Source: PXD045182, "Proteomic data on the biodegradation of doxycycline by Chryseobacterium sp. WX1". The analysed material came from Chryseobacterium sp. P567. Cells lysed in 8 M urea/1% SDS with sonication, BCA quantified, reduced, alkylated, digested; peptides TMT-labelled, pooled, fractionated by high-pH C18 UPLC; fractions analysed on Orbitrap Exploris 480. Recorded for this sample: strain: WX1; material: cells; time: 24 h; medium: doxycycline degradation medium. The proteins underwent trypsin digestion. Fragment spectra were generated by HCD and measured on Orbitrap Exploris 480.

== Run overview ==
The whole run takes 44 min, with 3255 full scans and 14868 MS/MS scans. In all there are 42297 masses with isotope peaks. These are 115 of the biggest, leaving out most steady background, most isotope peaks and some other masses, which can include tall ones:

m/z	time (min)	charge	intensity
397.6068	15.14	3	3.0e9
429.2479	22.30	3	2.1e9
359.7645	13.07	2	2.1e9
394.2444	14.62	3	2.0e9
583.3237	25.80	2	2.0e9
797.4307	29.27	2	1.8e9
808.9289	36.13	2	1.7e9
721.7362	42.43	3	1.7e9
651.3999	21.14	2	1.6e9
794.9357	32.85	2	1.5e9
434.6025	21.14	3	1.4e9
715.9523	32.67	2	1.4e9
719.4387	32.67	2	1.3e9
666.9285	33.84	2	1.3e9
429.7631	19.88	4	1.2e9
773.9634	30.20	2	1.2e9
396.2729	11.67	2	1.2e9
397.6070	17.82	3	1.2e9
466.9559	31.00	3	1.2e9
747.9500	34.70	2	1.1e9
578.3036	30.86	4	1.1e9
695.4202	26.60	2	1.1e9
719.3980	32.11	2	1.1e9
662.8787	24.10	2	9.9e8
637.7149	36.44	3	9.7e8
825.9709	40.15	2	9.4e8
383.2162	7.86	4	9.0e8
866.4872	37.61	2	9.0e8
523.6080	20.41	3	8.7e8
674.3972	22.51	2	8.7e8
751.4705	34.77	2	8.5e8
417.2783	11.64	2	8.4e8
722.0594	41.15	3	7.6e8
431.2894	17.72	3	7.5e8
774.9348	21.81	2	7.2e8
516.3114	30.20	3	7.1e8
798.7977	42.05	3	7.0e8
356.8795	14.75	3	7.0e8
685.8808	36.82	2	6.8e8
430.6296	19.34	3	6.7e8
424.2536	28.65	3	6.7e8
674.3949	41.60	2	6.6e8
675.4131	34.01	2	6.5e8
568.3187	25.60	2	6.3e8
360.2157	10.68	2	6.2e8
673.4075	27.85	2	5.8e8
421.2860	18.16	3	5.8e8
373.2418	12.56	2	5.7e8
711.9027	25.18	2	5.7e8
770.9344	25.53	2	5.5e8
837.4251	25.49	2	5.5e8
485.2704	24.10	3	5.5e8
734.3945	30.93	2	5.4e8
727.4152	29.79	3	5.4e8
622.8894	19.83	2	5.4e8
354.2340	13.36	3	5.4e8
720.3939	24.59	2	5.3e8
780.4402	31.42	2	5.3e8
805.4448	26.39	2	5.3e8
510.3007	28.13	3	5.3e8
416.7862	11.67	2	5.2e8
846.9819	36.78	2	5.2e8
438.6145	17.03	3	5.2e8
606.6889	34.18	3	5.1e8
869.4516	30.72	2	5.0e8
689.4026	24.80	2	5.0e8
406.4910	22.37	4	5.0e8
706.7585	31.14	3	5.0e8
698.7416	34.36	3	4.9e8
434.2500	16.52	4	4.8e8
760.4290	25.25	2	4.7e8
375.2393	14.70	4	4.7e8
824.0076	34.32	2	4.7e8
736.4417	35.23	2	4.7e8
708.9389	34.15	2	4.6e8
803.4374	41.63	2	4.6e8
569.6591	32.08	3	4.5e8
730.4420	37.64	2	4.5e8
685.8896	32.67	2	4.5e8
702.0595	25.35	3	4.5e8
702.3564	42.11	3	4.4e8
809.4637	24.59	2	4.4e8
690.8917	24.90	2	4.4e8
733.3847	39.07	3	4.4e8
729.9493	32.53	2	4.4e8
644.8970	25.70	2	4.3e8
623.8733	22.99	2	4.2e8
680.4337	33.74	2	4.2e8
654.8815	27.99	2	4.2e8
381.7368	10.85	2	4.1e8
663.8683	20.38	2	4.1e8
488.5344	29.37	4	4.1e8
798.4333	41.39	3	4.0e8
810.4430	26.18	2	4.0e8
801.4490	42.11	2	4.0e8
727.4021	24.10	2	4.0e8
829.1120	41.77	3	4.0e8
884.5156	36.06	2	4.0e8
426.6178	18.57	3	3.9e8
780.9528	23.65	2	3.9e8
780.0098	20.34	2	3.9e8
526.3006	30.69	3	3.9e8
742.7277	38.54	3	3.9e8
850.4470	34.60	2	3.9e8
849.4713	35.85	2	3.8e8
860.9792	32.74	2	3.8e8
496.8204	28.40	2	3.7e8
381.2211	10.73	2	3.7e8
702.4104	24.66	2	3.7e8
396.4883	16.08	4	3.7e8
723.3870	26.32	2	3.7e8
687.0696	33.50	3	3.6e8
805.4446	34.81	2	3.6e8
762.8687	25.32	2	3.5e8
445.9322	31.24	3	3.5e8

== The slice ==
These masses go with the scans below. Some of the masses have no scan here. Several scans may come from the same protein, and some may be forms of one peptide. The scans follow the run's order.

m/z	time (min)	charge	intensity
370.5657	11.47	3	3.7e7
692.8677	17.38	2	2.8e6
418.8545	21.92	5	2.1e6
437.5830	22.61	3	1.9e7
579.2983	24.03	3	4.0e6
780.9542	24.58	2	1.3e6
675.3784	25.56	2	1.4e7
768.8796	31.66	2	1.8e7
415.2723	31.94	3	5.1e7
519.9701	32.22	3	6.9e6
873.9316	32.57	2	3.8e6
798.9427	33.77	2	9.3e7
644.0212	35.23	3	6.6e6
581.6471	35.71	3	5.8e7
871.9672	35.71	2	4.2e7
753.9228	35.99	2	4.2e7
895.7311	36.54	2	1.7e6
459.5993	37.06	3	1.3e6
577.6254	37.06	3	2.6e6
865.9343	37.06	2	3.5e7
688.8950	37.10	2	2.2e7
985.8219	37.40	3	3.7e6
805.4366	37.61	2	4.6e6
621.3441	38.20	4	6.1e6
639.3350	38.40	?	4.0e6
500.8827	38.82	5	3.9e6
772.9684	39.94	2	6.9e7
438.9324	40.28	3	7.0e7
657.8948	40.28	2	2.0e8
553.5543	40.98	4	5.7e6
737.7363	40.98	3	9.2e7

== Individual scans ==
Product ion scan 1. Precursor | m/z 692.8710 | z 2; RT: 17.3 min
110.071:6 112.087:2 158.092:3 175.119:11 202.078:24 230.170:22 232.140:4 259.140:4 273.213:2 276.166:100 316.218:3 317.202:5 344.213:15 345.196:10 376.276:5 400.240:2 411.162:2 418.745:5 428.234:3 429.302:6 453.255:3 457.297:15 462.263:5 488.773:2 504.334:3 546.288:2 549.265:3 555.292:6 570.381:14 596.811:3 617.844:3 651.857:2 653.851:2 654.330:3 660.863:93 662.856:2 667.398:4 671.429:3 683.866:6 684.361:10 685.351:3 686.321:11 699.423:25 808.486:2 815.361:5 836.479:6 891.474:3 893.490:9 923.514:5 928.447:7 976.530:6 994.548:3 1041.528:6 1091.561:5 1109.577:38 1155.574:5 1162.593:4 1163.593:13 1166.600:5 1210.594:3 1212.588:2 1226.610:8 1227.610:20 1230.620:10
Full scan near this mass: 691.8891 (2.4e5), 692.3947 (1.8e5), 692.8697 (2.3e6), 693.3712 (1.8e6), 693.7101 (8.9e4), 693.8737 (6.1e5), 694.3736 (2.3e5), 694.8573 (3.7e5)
Candidate: (tmt)-NLLEHSADTR
Est. probability: 0.99
Alternatives: none close
Peak identities: imm. H at 110.071 | imm. R-NH3 at 112.087 | y1-NH3 at 158.092 | y1 at 175.119 | intact tag at 230.170 | y2-NH3 at 259.140 | y2 at 276.166 | a1 at 316.218 | b1 at 344.213 | internal HSAD at 411.162 | b5^2 at 418.745 | a2 at 429.302 | b6-H2O^2 at 453.255 | b2 at 457.297 | b6^2 at 462.263 | b7-H2O^2 at 488.773 | b8-H2O^2 at 546.288 | y5 at 549.265 | b8^2 at 555.292 | b3 at 570.381 | b9-H2O^2 at 596.811 | a4 at 671.429 | prec-H2O^2 at 683.866 | prec-NH3^2 at 684.361 | y6 at 686.321 | b4 at 699.423 | a5 at 808.486 | y7 at 815.361 | b5 at 836.479 | b6 at 923.514 | y8 at 928.447 | b7 at 994.548 | y9 at 1041.528 | b8-H2O at 1091.561 | b8 at 1109.577

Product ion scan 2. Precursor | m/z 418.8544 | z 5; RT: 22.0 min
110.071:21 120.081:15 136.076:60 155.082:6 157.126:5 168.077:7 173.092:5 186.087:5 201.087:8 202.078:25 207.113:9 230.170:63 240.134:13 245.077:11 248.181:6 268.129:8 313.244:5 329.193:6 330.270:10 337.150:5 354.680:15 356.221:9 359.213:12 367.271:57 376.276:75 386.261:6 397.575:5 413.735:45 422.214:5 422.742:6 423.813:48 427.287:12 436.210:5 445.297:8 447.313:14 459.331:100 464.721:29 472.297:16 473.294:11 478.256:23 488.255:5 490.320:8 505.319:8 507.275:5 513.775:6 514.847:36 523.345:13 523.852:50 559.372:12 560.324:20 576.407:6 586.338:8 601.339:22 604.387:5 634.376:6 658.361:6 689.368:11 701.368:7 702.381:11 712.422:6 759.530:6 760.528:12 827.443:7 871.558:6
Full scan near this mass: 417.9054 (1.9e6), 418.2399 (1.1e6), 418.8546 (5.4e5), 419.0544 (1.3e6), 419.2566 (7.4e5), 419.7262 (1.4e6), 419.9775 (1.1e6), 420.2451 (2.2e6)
Candidate: QGVSK(tmt)DEAEALK(tmt)K(tmt)
Est. probability: 0.99
Alternatives: none close
Peak identities: b2-H2O at 168.077 | internal EA-CO at 173.092 | b2 at 186.087 | internal EA at 201.087 | intact tag at 230.170 | internal DE at 245.077 | b3-NH3 at 268.129 | b5-H2O^2 at 356.221 | y2^2 at 367.271 | y1 at 376.276 | b6-H2O^2 at 413.735 | b6^2 at 422.742 | y3^2 at 423.813 | internal SK(tmt)-H2O at 427.287 | internal SK(tmt) at 445.297 | y4^2 at 459.331 | internal K(tmt)D at 473.294 | b7-H2O^2 at 478.256 | b8-H2O^2 at 513.775 | y5-H2O^2 at 514.847 | y5^2 at 523.852 | y6^2 at 559.372 | internal SK(tmt)D at 560.324 | internal SK(tmt)DE at 689.368 | b5-NH3 at 712.422 | b6-NH3 at 827.443

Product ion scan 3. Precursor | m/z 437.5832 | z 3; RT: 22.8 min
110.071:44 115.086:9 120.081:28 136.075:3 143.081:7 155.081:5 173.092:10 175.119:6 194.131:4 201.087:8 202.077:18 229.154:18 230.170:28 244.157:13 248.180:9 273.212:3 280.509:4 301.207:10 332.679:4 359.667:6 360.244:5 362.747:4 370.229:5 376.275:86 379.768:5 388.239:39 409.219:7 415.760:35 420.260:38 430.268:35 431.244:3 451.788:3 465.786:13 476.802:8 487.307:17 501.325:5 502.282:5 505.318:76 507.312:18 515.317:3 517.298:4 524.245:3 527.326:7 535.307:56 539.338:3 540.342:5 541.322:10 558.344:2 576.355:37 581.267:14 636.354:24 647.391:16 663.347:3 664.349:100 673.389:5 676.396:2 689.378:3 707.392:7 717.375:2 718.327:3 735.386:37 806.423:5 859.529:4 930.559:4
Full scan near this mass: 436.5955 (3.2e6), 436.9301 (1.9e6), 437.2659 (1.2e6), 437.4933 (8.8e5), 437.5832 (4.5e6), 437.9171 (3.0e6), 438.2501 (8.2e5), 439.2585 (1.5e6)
Candidate: (tmt)-ASFEAAEK(tmt)
Est. probability: 0.99
Alternatives: none close
Peak identities: internal AA-CO at 115.086 | imm. F at 120.081 | internal AA at 143.081 | internal EA-CO at 173.092 | internal EA at 201.087 | intact tag at 230.170 | y2-H2O^2 at 244.157 | a1 at 273.212 | b1 at 301.207 | a2 at 360.244 | b2-H2O at 370.229 | y1 at 376.275 | b2 at 388.239 | y2-H2O at 487.307 | y2 at 505.318 | a3 at 507.312 | b3-H2O at 517.298 | b3 at 535.307 | y3-H2O at 558.344 | y3 at 576.355 | a4 at 636.354 | y4 at 647.391 | b4 at 664.349 | a5 at 707.392 | b5-H2O at 717.375 | b5 at 735.386 | b6 at 806.423

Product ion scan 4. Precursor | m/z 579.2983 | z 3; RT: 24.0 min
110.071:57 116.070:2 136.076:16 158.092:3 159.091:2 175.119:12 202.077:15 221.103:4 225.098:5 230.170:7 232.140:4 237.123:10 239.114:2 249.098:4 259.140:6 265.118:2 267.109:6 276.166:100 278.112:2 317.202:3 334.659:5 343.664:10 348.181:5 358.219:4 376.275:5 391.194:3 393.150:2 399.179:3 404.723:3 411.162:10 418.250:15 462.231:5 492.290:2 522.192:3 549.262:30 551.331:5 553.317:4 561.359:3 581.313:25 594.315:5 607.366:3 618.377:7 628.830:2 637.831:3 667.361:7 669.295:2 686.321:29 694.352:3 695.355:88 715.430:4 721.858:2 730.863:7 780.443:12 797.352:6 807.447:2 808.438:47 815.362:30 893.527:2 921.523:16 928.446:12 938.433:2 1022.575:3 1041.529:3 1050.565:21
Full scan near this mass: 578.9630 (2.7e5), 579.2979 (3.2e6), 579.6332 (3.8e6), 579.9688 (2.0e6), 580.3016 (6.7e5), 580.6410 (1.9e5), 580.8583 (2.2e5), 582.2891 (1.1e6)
Relative to scan 1, the neutral mass is about 351.15 Da heavier. Recurring here: that scan's y1, y2, y5, y6, y7, y8 and y9. Shifted by that mass, divided by the ion's charge: scan 1's b1 to 695.355 (b4 here), b2 to 808.438 (b5 here), b3 to 921.523 (b6 here), b4 to 1050.565 (b7 here), b5^2 to 594.315 (b8^2 here).
Candidate: (tmt)-STYNLLEHSADTR
Est. probability: 0.99
Alternatives: none close
Peak identities: imm. H at 110.071 | imm. Y at 136.076 | y1-NH3 at 158.092 | y1 at 175.119 | internal HS at 225.098 | intact tag at 230.170 | internal TY-CO at 237.123 | internal EH-CO at 239.114 | internal EH-H2O at 249.098 | y2-NH3 at 259.140 | internal TY at 265.118 | internal EH at 267.109 | y2 at 276.166 | internal YN at 278.112 | b1 at 317.202 | y6-H2O^2 at 334.659 | y6^2 at 343.664 | y3 at 391.194 | y7-H2O^2 at 399.179 | internal HSAD at 411.162 | b2 at 418.250 | y4 at 462.231 | y5 at 549.262 | a3 at 553.317 | b3 at 581.313 | b8^2 at 594.315 | b9-H2O^2 at 628.830 | b9^2 at 637.831 | a4 at 667.361 | y6-NH3 at 669.295 | y6 at 686.321 | b4 at 695.355 | b11-H2O^2 at 721.858 | b11^2 at 730.863 | a5 at 780.443 | y7-H2O at 797.352 | b5 at 808.438 | y7 at 815.362 | a6 at 893.527 | b6 at 921.523 | y8 at 928.446 | a7 at 1022.575 | y9 at 1041.529 | b7 at 1050.565

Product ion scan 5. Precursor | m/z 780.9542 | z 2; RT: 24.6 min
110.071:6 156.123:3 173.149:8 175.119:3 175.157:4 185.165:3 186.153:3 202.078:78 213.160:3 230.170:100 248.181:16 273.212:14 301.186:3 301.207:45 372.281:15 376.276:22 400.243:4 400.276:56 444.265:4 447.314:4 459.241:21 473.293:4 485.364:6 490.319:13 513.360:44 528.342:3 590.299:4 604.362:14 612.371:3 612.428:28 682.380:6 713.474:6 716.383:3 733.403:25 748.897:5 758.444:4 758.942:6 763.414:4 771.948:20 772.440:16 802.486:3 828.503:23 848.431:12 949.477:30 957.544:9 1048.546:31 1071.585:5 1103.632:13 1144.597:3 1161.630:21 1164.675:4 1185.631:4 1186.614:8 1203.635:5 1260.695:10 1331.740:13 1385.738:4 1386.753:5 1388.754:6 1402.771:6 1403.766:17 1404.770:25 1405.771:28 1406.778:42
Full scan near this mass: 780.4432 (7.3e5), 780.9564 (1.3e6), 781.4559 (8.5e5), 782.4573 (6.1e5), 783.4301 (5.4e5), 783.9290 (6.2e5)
Candidate: (tmt)-AVIVTDENNK(tmt)
Est. probability: 0.99
Alternatives: none close
Peak identities: internal VI-CO at 185.165 | internal VI at 213.160 | intact tag at 230.170 | a1 at 273.212 | b1 at 301.207 | a2 at 372.281 | y1 at 376.276 | b2 at 400.276 | y2-NH3 at 473.293 | a3 at 485.364 | y2 at 490.319 | b3 at 513.360 | y3 at 604.362 | b4 at 612.428 | b5 at 713.474 | y4-NH3 at 716.383 | y4 at 733.403 | prec-H2O^2 at 771.948 | prec-NH3^2 at 772.440 | b6 at 828.503 | y5 at 848.431 | y6 at 949.477 | b7 at 957.544 | y7 at 1048.546 | b8 at 1071.585 | y8-NH3 at 1144.597 | y8 at 1161.630 | b9 at 1185.631 | y9 at 1260.695

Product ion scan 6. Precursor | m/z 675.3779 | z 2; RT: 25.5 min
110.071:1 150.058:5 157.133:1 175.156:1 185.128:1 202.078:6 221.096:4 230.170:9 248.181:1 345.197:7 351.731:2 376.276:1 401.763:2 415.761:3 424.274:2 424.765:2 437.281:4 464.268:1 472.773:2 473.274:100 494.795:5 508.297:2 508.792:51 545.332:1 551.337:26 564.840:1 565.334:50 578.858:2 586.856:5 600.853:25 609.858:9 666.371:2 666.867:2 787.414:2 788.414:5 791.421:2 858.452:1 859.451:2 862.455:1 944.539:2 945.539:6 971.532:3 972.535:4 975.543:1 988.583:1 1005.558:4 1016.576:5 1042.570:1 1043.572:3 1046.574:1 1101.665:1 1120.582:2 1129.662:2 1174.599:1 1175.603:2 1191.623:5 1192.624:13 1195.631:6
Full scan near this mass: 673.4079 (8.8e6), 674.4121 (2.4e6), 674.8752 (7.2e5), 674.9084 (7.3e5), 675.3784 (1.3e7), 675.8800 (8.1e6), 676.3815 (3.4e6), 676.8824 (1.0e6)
Candidate: (tmt)-DK(tmt)QDALAM
Est. probability: 0.95
Alternatives: none close
Peak identities: y1 at 150.058 | internal AL-CO at 157.133 | internal AL at 185.128 | y2 at 221.096 | intact tag at 230.170 | b1 at 345.197 | b4-H2O^2 at 464.268 | b4^2 at 473.274 | b5^2 at 508.792 | b6^2 at 565.334 | b7^2 at 600.853 | prec-H2O^2 at 666.371 | prec-NH3^2 at 666.867 | b4 at 945.539 | a5 at 988.583 | y7 at 1005.558 | b5 at 1016.576 | a6 at 1101.665 | b6 at 1129.662

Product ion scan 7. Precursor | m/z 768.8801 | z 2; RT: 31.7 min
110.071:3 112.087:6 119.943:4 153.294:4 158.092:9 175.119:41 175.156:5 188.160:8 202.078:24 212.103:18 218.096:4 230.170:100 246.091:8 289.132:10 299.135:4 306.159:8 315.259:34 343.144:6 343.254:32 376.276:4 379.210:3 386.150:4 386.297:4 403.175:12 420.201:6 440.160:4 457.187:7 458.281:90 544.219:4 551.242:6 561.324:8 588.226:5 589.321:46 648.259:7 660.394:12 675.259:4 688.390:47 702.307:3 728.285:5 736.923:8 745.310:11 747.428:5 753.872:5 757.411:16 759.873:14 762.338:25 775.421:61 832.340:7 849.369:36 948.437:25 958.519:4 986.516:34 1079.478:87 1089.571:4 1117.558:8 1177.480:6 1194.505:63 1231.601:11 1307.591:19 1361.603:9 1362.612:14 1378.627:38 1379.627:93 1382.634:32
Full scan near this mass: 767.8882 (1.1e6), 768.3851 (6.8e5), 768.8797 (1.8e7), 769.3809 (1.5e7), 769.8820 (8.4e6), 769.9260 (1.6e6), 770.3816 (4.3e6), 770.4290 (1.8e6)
Candidate: (tmt)-IDMVSPNMNMR
Est. probability: 0.99
Alternatives: none close
Peak identities: imm. R-NH3 at 112.087 | y1-NH3 at 158.092 | y1 at 175.119 | internal PN at 212.103 | internal NM-CO at 218.096 | intact tag at 230.170 | internal NM at 246.091 | y2-NH3 at 289.132 | internal SPN at 299.135 | y2 at 306.159 | a1 at 315.259 | internal PNM at 343.144 | b1 at 343.254 | y3-NH3 at 403.175 | y3 at 420.201 | internal PNMN at 457.187 | b2 at 458.281 | y4 at 551.242 | a3 at 561.324 | internal PNMNM at 588.226 | b3 at 589.321 | y5-NH3 at 648.259 | a4 at 660.394 | b4 at 688.390 | y6-NH3 at 745.310 | a5 at 747.428 | b5-H2O at 757.411 | prec-H2O^2 at 759.873 | y6 at 762.338 | b5 at 775.421 | y7-NH3 at 832.340 | y7 at 849.369 | y8 at 948.437 | a7 at 958.519 | b7 at 986.516 | y9 at 1079.478 | b8 at 1117.558 | y10-NH3 at 1177.480 | y10 at 1194.505 | b9 at 1231.601

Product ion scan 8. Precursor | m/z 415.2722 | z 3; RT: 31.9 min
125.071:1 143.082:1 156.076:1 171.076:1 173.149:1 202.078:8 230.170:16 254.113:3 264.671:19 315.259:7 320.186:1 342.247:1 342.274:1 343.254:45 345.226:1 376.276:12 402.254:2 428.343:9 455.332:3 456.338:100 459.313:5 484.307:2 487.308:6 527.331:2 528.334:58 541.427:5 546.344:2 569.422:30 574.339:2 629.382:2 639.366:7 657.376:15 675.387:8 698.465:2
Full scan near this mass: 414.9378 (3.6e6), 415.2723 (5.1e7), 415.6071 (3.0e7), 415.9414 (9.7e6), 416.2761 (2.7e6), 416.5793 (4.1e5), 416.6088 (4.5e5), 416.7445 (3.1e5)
Candidate: (tmt)-LLIEST(-h2o)K(tmt)
Est. probability: 0.80
Alternatives: (tmt)-LLIES(-h2o)TK(tmt) (prob. 0.10)
Peak identities for the first candidate: internal ST(-h2o)-CO at 143.082 | internal ST(-h2o) at 171.076 | intact tag at 230.170 | y3-H2O^2 at 264.671 | a1 at 315.259 | b1 at 343.254 | y1 at 376.276 | a2 at 428.343 | b2 at 456.338 | y2 at 459.313 | y3-H2O at 528.334 | a3 at 541.427 | y3 at 546.344 | b3 at 569.422 | y4-H2O at 657.376 | y4 at 675.387 | b4 at 698.465

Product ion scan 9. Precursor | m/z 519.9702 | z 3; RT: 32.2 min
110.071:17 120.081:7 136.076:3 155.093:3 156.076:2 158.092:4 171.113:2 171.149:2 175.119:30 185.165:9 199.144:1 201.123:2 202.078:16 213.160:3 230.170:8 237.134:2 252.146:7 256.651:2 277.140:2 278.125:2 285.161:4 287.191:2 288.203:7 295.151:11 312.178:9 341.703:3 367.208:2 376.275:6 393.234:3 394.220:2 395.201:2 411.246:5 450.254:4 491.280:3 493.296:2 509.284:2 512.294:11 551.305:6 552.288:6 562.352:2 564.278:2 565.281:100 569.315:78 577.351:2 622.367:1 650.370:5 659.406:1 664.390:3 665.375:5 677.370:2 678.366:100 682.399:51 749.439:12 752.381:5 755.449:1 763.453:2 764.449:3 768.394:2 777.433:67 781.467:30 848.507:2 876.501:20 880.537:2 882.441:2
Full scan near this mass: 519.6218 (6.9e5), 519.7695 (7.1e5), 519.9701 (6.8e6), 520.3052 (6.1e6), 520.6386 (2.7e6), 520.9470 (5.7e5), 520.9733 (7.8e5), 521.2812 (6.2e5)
Candidate: (tmt)-GYDLVVIGTVHR
Est. probability: 0.99
Alternatives: none close
Peak identities: imm. H at 110.071 | imm. Y at 136.076 | y1-NH3 at 158.092 | internal IG at 171.113 | internal VV-CO at 171.149 | y1 at 175.119 | internal LV-CO at 185.165 | internal VV at 199.144 | internal TV at 201.123 | internal LV at 213.160 | intact tag at 230.170 | internal VH at 237.134 | y4^2 at 256.651 | y5^2 at 285.161 | b1 at 287.191 | y2-NH3 at 295.151 | y2 at 312.178 | y6^2 at 341.703 | y3-H2O at 393.234 | y3-NH3 at 394.220 | internal GTVH at 395.201 | y3 at 411.246 | b2 at 450.254 | y4 at 512.294 | y5-H2O at 551.305 | y5-NH3 at 552.288 | b3 at 565.281 | y5 at 569.315 | a4 at 650.370 | y6-H2O at 664.390 | y6-NH3 at 665.375 | b4 at 678.366 | y6 at 682.399 | a5 at 749.439 | y7-H2O at 763.453 | b5 at 777.433 | y7 at 781.467 | a6 at 848.507 | b6 at 876.501 | y8 at 880.537

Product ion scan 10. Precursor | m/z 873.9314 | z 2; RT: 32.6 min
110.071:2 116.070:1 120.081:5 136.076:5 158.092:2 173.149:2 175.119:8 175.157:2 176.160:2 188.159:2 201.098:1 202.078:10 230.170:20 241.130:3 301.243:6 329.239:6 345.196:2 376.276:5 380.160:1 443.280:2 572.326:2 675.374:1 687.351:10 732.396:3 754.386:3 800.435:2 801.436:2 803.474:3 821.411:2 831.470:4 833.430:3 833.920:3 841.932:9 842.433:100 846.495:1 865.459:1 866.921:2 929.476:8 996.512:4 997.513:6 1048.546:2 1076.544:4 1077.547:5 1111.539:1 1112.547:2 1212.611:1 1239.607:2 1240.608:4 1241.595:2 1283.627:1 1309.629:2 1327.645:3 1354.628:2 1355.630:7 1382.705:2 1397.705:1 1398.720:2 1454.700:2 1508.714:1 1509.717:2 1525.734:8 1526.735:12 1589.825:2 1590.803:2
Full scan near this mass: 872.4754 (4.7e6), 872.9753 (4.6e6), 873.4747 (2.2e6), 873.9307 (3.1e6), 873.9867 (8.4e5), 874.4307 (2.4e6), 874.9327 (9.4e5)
Candidate: (tmt)-VNEDLEFYSVM(ox)R
Est. probability: 0.99
Alternatives: none close
Peak identities: imm. F at 120.081 | imm. Y at 136.076 | y1-NH3 at 158.092 | y1 at 175.119 | intact tag at 230.170 | a1 at 301.243 | b1 at 329.239 | b2 at 443.280 | b3 at 572.326 | b4 at 687.351 | y6-CH4SO at 754.386 | b5 at 800.435 | b5 13C at 801.436 | prec-CH4SO^2 at 841.932 | b6 at 929.476 | y8-CH4SO at 996.512 | a7 at 1048.546 | b7 at 1076.544 | y9-CH4SO at 1111.539 | b8 at 1239.607 | y11-CH4SO at 1354.628

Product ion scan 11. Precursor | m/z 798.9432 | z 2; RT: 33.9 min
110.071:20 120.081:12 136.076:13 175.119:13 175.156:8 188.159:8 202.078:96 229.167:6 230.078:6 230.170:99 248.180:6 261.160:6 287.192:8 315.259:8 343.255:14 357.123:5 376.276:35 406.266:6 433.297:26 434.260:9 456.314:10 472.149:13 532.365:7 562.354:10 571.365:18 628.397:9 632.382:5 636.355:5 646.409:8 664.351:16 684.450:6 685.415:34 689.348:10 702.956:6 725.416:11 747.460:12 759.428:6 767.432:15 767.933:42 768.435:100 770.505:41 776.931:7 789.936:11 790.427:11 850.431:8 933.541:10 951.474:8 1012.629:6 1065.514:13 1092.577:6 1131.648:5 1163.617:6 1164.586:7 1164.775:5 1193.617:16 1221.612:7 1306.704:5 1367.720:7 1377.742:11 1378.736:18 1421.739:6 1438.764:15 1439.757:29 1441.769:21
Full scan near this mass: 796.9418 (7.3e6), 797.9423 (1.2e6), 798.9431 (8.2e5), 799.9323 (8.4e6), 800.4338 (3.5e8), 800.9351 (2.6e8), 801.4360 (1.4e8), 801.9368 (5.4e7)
Candidate: (tmt)-GFTEWTNVGK(tmt)
Est. probability: 0.99
Alternatives: none close
Peak identities: imm. F at 120.081 | intact tag at 230.170 | b1 at 287.192 | y1 at 376.276 | a2 at 406.266 | y2 at 433.297 | b2 at 434.260 | y3 at 532.365 | y4-H2O at 628.397 | a4 at 636.355 | y4 at 646.409 | b4 at 664.351 | y5 at 747.460 | prec-H2O^2 at 789.936 | prec-NH3^2 at 790.427 | b5 at 850.431 | y6 at 933.541 | b6 at 951.474 | b7 at 1065.514 | y8 at 1163.617 | b8 at 1164.586 | a9 at 1193.617 | b9 at 1221.612

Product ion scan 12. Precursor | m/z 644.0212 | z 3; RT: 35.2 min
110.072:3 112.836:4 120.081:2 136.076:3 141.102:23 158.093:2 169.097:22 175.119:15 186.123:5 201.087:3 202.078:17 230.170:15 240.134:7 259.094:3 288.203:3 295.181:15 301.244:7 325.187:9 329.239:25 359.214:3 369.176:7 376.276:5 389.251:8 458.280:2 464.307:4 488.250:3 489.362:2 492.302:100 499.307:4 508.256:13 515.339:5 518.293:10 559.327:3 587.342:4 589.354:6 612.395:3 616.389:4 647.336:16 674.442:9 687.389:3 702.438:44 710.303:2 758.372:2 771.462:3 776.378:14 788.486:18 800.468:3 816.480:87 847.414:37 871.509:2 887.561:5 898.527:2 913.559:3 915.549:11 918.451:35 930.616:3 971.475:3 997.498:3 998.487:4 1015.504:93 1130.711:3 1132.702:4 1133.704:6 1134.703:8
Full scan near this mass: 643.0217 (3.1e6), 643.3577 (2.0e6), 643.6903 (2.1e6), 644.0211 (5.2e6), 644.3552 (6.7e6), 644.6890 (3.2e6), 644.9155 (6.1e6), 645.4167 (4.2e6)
Candidate: (tmt)-VYPLNVPAAEEETLR
Est. probability: 0.99
Alternatives: none close
Peak identities: imm. Y at 136.076 | internal PA-CO at 141.102 | y1-NH3 at 158.093 | internal PA at 169.097 | y1 at 175.119 | y3-H2O^2 at 186.123 | internal AE at 201.087 | intact tag at 230.170 | internal PAA at 240.134 | internal EE at 259.094 | y2 at 288.203 | a1 at 301.244 | internal PLN at 325.187 | b1 at 329.239 | internal PAAE at 369.176 | y3 at 389.251 | a2 at 464.307 | internal YPLN at 488.250 | b2 at 492.302 | y9^2 at 508.256 | y4 at 518.293 | b3 at 589.354 | y5 at 647.336 | a4 at 674.442 | b4 at 702.438 | y6-H2O at 758.372 | y6 at 776.378 | a5 at 788.486 | b5 at 816.480 | y7 at 847.414 | b6-NH3 at 898.527 | b6 at 915.549 | y8 at 918.451 | y9-H2O at 997.498 | y9-NH3 at 998.487 | y9 at 1015.504

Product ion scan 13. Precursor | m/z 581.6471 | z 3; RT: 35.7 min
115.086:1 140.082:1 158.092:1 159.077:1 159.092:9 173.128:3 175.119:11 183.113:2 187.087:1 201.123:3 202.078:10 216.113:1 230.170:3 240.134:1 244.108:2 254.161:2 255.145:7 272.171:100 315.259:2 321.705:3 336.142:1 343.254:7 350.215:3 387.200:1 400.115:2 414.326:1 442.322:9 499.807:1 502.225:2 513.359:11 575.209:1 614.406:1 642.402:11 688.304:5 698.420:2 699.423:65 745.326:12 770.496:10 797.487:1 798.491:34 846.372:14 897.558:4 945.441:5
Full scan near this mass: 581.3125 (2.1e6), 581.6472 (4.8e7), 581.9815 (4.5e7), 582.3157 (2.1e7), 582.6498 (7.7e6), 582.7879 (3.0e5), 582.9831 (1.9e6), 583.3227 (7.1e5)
Candidate: (tmt)-LVAEGVVTGWDDPR
Est. probability: 0.99
Alternatives: none close
Peak identities: y1-NH3 at 158.092 | internal TG at 159.077 | imm. W at 159.092 | internal VT-CO at 173.128 | y1 at 175.119 | internal VT-H2O at 183.113 | internal VT at 201.123 | internal GW-CO at 216.113 | intact tag at 230.170 | internal GW at 244.108 | y2-H2O at 254.161 | y2-NH3 at 255.145 | y2 at 272.171 | a1 at 315.259 | y5-NH3^2 at 336.142 | b1 at 343.254 | y3 at 387.200 | a2 at 414.326 | b2 at 442.322 | y4 at 502.225 | b3 at 513.359 | a4 at 614.406 | b4 at 642.402 | y5 at 688.304 | b5 at 699.423 | y6 at 745.326 | a6 at 770.496 | b6 at 798.491 | y7 at 846.372 | b7 at 897.558 | y8 at 945.441

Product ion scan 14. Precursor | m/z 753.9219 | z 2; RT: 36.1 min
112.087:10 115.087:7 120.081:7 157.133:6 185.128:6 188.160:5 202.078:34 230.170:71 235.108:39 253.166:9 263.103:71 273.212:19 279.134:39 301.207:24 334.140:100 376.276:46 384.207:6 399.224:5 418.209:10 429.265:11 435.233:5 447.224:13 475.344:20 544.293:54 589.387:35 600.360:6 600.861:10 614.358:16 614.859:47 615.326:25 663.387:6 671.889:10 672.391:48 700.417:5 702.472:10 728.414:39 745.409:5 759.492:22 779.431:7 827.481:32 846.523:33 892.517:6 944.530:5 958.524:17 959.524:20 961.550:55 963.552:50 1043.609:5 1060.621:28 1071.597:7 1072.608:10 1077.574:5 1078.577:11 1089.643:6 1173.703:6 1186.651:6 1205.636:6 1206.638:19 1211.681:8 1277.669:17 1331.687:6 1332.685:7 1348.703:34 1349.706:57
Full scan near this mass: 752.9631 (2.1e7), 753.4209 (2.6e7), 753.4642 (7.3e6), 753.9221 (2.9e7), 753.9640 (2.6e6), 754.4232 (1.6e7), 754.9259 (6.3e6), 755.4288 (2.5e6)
Candidate: DFALVDSGLNVK(tmt)
Est. probability: 0.99
Alternatives: none close
Peak identities: imm. F at 120.081 | intact tag at 230.170 | a2 at 235.108 | b2 at 263.103 | b3 at 334.140 | y1 at 376.276 | internal ALVD at 399.224 | b4 at 447.224 | y2 at 475.344 | y3 at 589.387 | y10-NH3^2 at 614.358 | y4 at 702.472 | prec-NH3^2 at 745.409 | y5 at 759.492 | y6 at 846.523 | y7-NH3 at 944.530 | y7 at 961.550 | y8 at 1060.621 | y9 at 1173.703

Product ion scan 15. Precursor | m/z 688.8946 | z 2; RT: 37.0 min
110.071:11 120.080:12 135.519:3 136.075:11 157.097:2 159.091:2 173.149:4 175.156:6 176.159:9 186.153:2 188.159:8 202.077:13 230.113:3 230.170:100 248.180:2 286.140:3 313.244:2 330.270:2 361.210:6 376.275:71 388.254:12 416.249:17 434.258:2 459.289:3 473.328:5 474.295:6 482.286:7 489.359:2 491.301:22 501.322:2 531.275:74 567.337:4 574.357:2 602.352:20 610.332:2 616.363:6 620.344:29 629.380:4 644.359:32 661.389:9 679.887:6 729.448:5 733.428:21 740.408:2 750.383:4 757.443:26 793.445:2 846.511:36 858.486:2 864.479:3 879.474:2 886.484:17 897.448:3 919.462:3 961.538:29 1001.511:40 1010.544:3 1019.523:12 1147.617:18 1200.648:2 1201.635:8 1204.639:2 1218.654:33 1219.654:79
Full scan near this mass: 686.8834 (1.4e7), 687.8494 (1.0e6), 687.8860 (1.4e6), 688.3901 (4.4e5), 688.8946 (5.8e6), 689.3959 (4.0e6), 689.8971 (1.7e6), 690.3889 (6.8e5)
Candidate: (tmt)-WDLIEDK(tmt)
Est. probability: 0.99
Alternatives: none close
Peak identities: imm. W at 159.091 | intact tag at 230.170 | y1 at 376.275 | a1 at 388.254 | b1 at 416.249 | y2 at 491.301 | b2 at 531.275 | a3 at 616.363 | y3 at 620.344 | b3 at 644.359 | prec-H2O^2 at 679.887 | a4 at 729.448 | y4 at 733.428 | b4 at 757.443 | y5 at 846.511 | a5 at 858.486 | b5 at 886.484 | y6 at 961.538 | b6 at 1001.511

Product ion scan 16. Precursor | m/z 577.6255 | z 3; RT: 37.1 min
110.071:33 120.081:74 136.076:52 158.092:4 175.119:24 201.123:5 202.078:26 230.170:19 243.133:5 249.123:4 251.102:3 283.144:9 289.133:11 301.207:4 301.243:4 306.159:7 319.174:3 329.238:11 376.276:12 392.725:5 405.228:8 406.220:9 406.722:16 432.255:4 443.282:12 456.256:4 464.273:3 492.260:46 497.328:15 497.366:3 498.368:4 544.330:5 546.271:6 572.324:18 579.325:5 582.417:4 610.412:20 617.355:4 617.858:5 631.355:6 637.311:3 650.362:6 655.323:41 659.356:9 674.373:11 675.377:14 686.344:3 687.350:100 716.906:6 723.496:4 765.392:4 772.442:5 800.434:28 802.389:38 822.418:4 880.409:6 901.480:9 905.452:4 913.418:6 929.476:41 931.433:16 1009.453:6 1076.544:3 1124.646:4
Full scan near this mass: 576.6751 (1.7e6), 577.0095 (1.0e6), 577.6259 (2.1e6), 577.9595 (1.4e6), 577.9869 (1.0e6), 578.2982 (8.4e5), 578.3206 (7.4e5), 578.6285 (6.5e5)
Compared with scan 10, this peptide measures about 15.99 Da lighter. Shared peaks include scan 10's b1, b2, b3, b4, b5, b6, b7 and y1.
Candidate: (tmt)-VNEDLEFYSVMR
Est. probability: 0.99
Alternatives: none close
Peak identities: imm. F at 120.081 | imm. Y at 136.076 | y1-NH3 at 158.092 | y1 at 175.119 | intact tag at 230.170 | internal LE at 243.133 | internal YS at 251.102 | y2-NH3 at 289.133 | a1 at 301.243 | y2 at 306.159 | b1 at 329.238 | y3 at 405.228 | b2 at 443.282 | y4 at 492.260 | a3 at 544.330 | b3 at 572.324 | y5-H2O at 637.311 | y5 at 655.323 | a4 at 659.356 | b4 at 687.350 | a5 at 772.442 | b5 at 800.434 | y6 at 802.389 | a6 at 901.480 | y7-H2O at 913.418 | b6 at 929.476 | y7 at 931.433 | b7 at 1076.544

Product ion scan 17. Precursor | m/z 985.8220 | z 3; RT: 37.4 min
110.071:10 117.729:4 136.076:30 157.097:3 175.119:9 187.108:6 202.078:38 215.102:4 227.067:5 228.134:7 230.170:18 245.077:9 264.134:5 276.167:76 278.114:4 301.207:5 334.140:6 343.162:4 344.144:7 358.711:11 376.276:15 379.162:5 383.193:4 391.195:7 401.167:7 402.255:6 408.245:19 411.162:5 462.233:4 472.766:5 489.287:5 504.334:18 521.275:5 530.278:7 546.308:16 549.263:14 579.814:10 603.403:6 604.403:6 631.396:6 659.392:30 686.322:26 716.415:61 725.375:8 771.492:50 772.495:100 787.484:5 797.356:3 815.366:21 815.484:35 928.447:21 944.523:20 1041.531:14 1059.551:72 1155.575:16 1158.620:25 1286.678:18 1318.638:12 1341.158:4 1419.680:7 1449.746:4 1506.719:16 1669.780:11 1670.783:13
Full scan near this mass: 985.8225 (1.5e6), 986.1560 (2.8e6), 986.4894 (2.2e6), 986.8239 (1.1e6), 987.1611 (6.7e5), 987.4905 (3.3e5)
Compared with scan 4, this peptide measures about 1219.57 Da heavier. The peaks in common include scan 4's y2, y3, y4, y5, y6, y7, y8 and y9.
Candidate: (tmt)-ATSGLGVEDVQYSTYNLLEHSADTR
Est. probability: 0.99
Alternatives: none close
Peak identities: imm. H at 110.071 | imm. Y at 136.076 | internal GV at 157.097 | y1 at 175.119 | internal DV-CO at 187.108 | internal DV at 215.102 | internal ED-H2O at 227.067 | internal VQ at 228.134 | intact tag at 230.170 | internal ED at 245.077 | y2 at 276.167 | internal YN at 278.114 | b1 at 301.207 | internal DVQ at 343.162 | internal VED at 344.144 | internal QYS at 379.162 | y3 at 391.195 | internal GVED at 401.167 | b2 at 402.255 | internal HSAD at 411.162 | y4 at 462.233 | b3 at 489.287 | y9^2 at 521.275 | b4 at 546.308 | y5 at 549.263 | a5 at 631.396 | b5 at 659.392 | y6 at 686.322 | b6 at 716.415 | a7 at 787.484 | y7-H2O at 797.356 | y7 at 815.366 | b7 at 815.484 | y8 at 928.447 | b8 at 944.523 | y9 at 1041.531 | b9 at 1059.551 | y10 at 1155.575 | b10 at 1158.620 | b11 at 1286.678 | y11 at 1318.638 | y12 at 1419.680 | b12 at 1449.746 | y13 at 1506.719 | y14 at 1669.780 | y14 13C at 1670.783

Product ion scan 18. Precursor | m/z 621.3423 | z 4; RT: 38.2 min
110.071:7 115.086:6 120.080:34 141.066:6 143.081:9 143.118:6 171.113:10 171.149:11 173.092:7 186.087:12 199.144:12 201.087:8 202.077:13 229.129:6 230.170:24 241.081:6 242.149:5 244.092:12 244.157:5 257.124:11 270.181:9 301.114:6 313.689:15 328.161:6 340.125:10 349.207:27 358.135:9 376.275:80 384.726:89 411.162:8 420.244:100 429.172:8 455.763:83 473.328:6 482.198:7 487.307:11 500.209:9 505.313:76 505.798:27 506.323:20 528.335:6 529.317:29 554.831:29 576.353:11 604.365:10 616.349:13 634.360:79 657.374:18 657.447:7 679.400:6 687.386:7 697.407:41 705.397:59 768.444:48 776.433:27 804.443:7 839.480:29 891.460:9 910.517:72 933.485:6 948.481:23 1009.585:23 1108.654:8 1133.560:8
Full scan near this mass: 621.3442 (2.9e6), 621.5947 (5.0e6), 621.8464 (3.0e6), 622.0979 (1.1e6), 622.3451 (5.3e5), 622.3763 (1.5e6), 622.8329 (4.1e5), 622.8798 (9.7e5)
Candidate: (tmt)-GIEPAAAAVVVAAGGAGDAAEEK(tmt)
Est. probability: 0.99
Alternatives: none close
Peak identities: internal AA-CO at 115.086 | internal AA at 143.081 | internal AV-CO at 143.118 | internal AV at 171.113 | internal VV-CO at 171.149 | internal AE-CO at 173.092 | internal AGG at 186.087 | internal VV at 199.144 | internal AE at 201.087 | intact tag at 230.170 | internal AAV at 242.149 | internal AGD at 244.092 | y2-H2O^2 at 244.157 | internal AAGG at 257.124 | internal AVV at 270.181 | internal GAGD at 301.114 | y1 at 376.275 | y2-H2O at 487.307 | y2 at 505.313 | b3 at 529.317 | y3-H2O at 616.349 | y3 at 634.360 | b5-H2O at 679.400 | y4-H2O at 687.386 | b5 at 697.407 | y4 at 705.397 | b6 at 768.444 | y5 at 776.433 | b7 at 839.480 | y6 at 891.460 | b8 at 910.517 | y7 at 948.481 | b9 at 1009.585 | b10 at 1108.654 | y10 at 1133.560

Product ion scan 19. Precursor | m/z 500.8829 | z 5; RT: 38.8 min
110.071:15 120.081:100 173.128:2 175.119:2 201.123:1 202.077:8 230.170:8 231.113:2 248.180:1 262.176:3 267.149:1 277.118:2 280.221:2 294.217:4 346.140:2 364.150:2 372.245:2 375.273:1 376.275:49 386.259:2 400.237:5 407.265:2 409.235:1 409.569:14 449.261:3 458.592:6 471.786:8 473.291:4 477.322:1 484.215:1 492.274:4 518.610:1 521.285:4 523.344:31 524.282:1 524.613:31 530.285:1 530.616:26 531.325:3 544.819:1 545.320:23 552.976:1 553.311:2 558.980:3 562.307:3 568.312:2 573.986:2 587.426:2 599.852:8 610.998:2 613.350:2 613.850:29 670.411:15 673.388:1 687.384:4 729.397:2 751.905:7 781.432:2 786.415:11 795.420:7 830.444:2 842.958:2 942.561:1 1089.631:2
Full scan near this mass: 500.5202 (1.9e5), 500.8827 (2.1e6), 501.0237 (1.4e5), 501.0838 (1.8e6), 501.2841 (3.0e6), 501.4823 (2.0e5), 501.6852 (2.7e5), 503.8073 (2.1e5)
Candidate: (tmt)-K(tmt)PEEFHFESIQFFK(tmt)
Est. probability: 0.99
Alternatives: none close
Peak identities: imm. H at 110.071 | imm. F at 120.081 | internal SI-CO at 173.128 | internal SI at 201.123 | intact tag at 230.170 | y2^2 at 262.176 | internal EF at 277.118 | b1^2 at 294.217 | internal FES-H2O at 346.140 | internal FES at 364.150 | y1 at 376.275 | b3^2 at 407.265 | b6^3 at 409.569 | b7^3 at 458.592 | b4^2 at 471.786 | y2 at 523.344 | b9^3 at 530.616 | b5^2 at 545.320 | b10^3 at 568.312 | b1 at 587.426 | b11^3 at 610.998 | b6^2 at 613.850 | y3 at 670.411 | b7^2 at 687.384 | b8^2 at 751.905 | b9-H2O^2 at 786.415 | b9^2 at 795.420 | b10-H2O^2 at 842.958 | b4 at 942.561 | b5 at 1089.631

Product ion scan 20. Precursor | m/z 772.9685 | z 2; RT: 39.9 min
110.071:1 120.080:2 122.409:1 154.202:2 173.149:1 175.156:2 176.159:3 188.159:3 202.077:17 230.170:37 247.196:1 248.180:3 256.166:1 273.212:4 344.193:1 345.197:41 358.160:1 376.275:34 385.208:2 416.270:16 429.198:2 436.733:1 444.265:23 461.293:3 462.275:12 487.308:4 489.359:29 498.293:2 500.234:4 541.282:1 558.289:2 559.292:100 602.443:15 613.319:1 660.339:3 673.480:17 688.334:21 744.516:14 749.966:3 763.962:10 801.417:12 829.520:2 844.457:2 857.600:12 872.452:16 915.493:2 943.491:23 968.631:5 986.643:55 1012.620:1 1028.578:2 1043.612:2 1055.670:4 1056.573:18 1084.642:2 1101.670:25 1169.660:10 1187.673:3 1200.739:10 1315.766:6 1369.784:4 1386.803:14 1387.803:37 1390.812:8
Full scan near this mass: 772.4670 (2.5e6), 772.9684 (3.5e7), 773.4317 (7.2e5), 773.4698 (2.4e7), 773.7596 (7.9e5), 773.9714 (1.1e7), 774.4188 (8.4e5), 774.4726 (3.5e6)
Candidate: (tmt)-DVN(deam)ELAAILK(tmt)
Est. probability: 0.99
Alternatives: none close
Peak identities: intact tag at 230.170 | internal LAA at 256.166 | b1 at 345.197 | internal N(deam)EL at 358.160 | y1 at 376.275 | internal ELAA at 385.208 | a2 at 416.270 | internal N(deam)ELA at 429.198 | b2 at 444.265 | y2 at 489.359 | b3-H2O at 541.282 | b3 at 559.292 | y3 at 602.443 | a4 at 660.339 | y4 at 673.480 | b4 at 688.334 | y5 at 744.516 | prec-H2O^2 at 763.962 | b5 at 801.417 | a6 at 844.457 | y6 at 857.600 | b6 at 872.452 | a7 at 915.493 | b7 at 943.491 | y7-H2O at 968.631 | y7 at 986.643 | a8 at 1028.578 | b8 at 1056.573 | y8-NH3 at 1084.642 | y8 at 1101.670 | b9 at 1169.660 | y9 at 1200.739

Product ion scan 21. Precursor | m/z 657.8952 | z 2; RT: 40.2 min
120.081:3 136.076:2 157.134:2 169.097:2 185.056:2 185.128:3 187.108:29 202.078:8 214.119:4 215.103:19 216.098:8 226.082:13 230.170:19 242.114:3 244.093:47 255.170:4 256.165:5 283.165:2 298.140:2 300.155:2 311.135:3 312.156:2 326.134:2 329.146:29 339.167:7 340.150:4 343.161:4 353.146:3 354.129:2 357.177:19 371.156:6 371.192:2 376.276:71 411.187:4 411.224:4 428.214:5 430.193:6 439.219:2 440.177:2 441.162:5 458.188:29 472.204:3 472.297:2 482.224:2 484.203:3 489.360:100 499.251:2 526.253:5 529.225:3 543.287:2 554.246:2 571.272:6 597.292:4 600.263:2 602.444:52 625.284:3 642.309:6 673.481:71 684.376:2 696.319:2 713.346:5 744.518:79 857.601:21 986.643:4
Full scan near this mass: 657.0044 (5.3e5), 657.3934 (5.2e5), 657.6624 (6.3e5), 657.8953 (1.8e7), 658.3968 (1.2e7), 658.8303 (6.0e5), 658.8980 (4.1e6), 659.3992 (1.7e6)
Compared with scan 20, the neutral mass is about 230.15 Da lighter. Recurring here: that scan's y1, y2, y3, y4, y5, y6 and y7. Shifted by that mass: that scan's b3 to 329.146, b4 to 458.188, b5 to 571.272, b6 to 642.309, b7 to 713.346.
Candidate: DVNELAAILK(tmt)
Est. probability: 0.99
Alternatives: none close
Peak identities: internal LA-CO at 157.134 | internal LA at 185.128 | a2 at 187.108 | internal VN at 214.119 | b2 at 215.103 | internal NE-CO at 216.098 | internal NE-H2O at 226.082 | intact tag at 230.170 | internal NE at 244.093 | internal LAA at 256.165 | b3-H2O at 311.135 | b3 at 329.146 | internal NEL-H2O at 339.167 | internal VNE at 343.161 | internal NEL at 357.177 | y1 at 376.276 | internal NELA at 428.214 | a4 at 430.193 | b4-H2O at 440.177 | b4-NH3 at 441.162 | b4 at 458.188 | y2 at 489.360 | b5-NH3 at 554.246 | b5 at 571.272 | y3 at 602.444 | b6-NH3 at 625.284 | b6 at 642.309 | y4 at 673.481 | b7-NH3 at 696.319 | b7 at 713.346 | y5 at 744.518 | y6 at 857.601 | y7 at 986.643

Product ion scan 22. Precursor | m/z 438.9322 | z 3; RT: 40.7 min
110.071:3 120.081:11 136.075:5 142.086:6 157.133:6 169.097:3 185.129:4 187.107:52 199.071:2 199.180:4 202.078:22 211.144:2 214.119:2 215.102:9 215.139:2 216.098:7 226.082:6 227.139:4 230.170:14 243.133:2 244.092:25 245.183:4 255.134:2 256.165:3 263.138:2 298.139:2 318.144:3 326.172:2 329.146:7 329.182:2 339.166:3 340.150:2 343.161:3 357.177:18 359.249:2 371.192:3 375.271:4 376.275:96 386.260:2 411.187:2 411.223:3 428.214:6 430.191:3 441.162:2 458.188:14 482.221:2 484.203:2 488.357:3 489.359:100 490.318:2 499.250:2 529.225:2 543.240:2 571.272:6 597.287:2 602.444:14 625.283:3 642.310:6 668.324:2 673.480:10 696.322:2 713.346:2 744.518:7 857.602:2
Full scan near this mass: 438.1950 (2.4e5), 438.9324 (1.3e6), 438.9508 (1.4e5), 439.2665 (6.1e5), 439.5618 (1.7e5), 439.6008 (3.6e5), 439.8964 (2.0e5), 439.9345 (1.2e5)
Same neutral mass as scan 21, at another charge. Shared peaks include that scan's b6, b7, y1, y2, y3, y4, y5 and y6.
Candidate: DVNELAAILK(tmt)
Est. probability: 0.99
Alternatives: none close
Peak identities: internal LA-CO at 157.133 | internal LA at 185.129 | a2 at 187.107 | internal VN at 214.119 | b2 at 215.102 | internal EL-CO at 215.139 | internal NE-CO at 216.098 | internal NE-H2O at 226.082 | intact tag at 230.170 | internal EL at 243.133 | internal NE at 244.092 | y2^2 at 245.183 | internal LAA at 256.165 | b3 at 329.146 | internal NEL-H2O at 339.166 | internal VNE at 343.161 | internal NEL at 357.177 | y1-NH3 at 359.249 | y1 at 376.275 | internal NELA at 428.214 | a4 at 430.191 | b4-NH3 at 441.162 | b4 at 458.188 | y2 at 489.359 | b5 at 571.272 | y3 at 602.444 | b6-NH3 at 625.283 | b6 at 642.310 | y4 at 673.480 | b7-NH3 at 696.322 | b7 at 713.346 | y5 at 744.518 | y6 at 857.602

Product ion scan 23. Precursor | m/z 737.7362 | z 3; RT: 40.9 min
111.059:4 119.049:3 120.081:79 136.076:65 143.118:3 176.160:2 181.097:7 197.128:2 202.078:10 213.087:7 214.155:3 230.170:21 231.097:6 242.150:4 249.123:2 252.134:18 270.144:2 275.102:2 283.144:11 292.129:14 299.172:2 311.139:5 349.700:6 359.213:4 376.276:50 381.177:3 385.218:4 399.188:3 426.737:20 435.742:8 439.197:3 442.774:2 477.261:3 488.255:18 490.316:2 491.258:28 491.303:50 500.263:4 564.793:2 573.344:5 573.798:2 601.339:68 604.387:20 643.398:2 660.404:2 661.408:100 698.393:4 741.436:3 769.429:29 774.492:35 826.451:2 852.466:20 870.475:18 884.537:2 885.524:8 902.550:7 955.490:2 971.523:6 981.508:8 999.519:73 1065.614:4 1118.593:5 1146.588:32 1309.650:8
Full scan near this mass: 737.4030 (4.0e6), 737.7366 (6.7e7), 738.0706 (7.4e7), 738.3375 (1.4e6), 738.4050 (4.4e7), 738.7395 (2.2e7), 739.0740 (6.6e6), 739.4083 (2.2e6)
Candidate: (tmt)-EELPATEFYQLGIDK(tmt)
Est. probability: 0.99
Alternatives: none close
Peak identities: imm. F at 120.081 | imm. Y at 136.076 | internal TE-H2O at 213.087 | internal QL-CO at 214.155 | intact tag at 230.170 | internal TE at 231.097 | internal QL at 242.150 | internal PAT-H2O at 252.134 | internal PAT at 270.144 | internal FY-CO at 283.144 | internal YQ at 292.129 | internal QLG at 299.172 | internal FY at 311.139 | b1 at 359.213 | y1 at 376.276 | internal PATE at 399.188 | internal FYQ at 439.197 | y6-H2O^2 at 442.774 | b2 at 488.255 | y2 at 491.303 | a3 at 573.344 | b3 at 601.339 | y3 at 604.387 | y4-H2O at 643.398 | y4 at 661.408 | b4 at 698.393 | a5 at 741.436 | b5 at 769.429 | y5 at 774.492 | b6-H2O at 852.466 | b6 at 870.475 | y6-H2O at 884.537 | y6-NH3 at 885.524 | y6 at 902.550 | a7 at 971.523 | b7-H2O at 981.508 | b7 at 999.519 | y7 at 1065.614 | a8 at 1118.593 | b8 at 1146.588 | b9 at 1309.650

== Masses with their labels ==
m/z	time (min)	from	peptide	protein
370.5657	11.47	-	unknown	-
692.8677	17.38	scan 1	(tmt)-NLLEHSADTR	ParA family protein (A0A411DQW4)
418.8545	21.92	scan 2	QGVSK(tmt)DEAEALK(tmt)K(tmt)	rplL
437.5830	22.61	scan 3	(tmt)-ASFEAAEK(tmt)	a variant or close relative of Aldo/keto reductase (A0A411DL45)
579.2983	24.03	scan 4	(tmt)-STYNLLEHSADTR	ParA family protein (A0A411DQW4)
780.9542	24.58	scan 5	(tmt)-AVIVTDENNK(tmt)	tpx
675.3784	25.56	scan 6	(tmt)-DK(tmt)QDALAM	6-phosphofructokinase (A0A0N0ZZB5)
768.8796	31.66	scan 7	(tmt)-IDMVSPNMNMR	Glutamine--tRNA ligase (A0A411DJ36)
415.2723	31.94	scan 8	(tmt)-LLIEST(-h2o)K(tmt) (site uncertain)	Hemin ABC transporter substrate-binding protein (A0A411DLP3)
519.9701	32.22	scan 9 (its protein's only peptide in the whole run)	(tmt)-GYDLVVIGTVHR	Glycosyltransferase (A0A411DQX4) (rests on one peptide)
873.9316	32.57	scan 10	(tmt)-VNEDLEFYSVM(ox)R	der
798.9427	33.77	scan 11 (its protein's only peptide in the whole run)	(tmt)-GFTEWTNVGK(tmt)	Lipopolysaccharide biosynthesis protein (A0A0N0ZV11) (rests on one peptide)
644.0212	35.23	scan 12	(tmt)-VYPLNVPAAEEETLR	6-phosphofructokinase (A0A0N0ZZB5)
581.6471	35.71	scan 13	(tmt)-LVAEGVVTGWDDPR	Glutamine--tRNA ligase (A0A411DJ36)
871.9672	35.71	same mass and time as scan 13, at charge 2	(tmt)-LVAEGVVTGWDDPR	Glutamine--tRNA ligase (A0A411DJ36)
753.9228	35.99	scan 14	DFALVDSGLNVK(tmt)	tpx
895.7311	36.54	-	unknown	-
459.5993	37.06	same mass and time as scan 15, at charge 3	(tmt)-WDLIEDK(tmt)	der
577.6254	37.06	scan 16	(tmt)-VNEDLEFYSVMR	der
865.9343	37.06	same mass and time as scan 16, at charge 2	(tmt)-VNEDLEFYSVMR	der
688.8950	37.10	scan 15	(tmt)-WDLIEDK(tmt)	der
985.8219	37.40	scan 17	(tmt)-ATSGLGVEDVQYSTYNLLEHSADTR	ParA family protein (A0A411DQW4)
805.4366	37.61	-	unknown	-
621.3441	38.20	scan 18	(tmt)-GIEPAAAAVVVAAGGAGDAAEEK(tmt)	rplL
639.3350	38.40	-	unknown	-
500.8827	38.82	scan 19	(tmt)-K(tmt)PEEFHFESIQFFK(tmt)	Uncharacterized protein (A0A411DMV0)
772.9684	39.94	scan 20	(tmt)-DVN(deam)ELAAILK(tmt)	rplL
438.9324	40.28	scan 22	DVNELAAILK(tmt)	rplL
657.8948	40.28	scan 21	DVNELAAILK(tmt)	rplL
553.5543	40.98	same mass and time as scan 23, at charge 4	(tmt)-EELPATEFYQLGIDK(tmt)	der
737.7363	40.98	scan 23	(tmt)-EELPATEFYQLGIDK(tmt)	der

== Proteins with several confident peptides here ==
- Scans 1, 4 and 17: 3 peptides of ParA family protein (EU348_16860, A0A411DQW4, Chryseobacterium indologenes). These scans cover residues 45-69 of its 257 residues.
- Scans 2, 18, 20, 21 and 22: 3 peptides of Large ribosomal subunit protein bL12 (rplL, A0A411DIF4, Chryseobacterium indologenes). These scans cover residues 18-27, 31-53 and 98-110 of its 122 residues.
- Scans 5 and 14: 2 peptides of Thiol peroxidase (tpx, A0A411DM60, Chryseobacterium indologenes). These scans cover residues 27-38 and 133-142 of its 166 residues.
- Scans 6 and 12: 2 peptides of 6-phosphofructokinase (AOB46_05370, A0A0N0ZZB5, Chryseobacterium indologenes). These scans cover residues 14-28 and 49-56 of its 95 residues.
- Scans 7 and 13: 2 peptides of Glutamine--tRNA ligase (EU348_03950, A0A411DJ36, Chryseobacterium indologenes). These scans cover residues 176-186 and 278-291 of its 557 residues.
- Scans 10, 15, 16 and 23: 3 peptides of GTPase Der (der, A0A411DK24, Chryseobacterium indologenes). These scans cover residues 126-140, 239-250 and 296-302 of its 436 residues.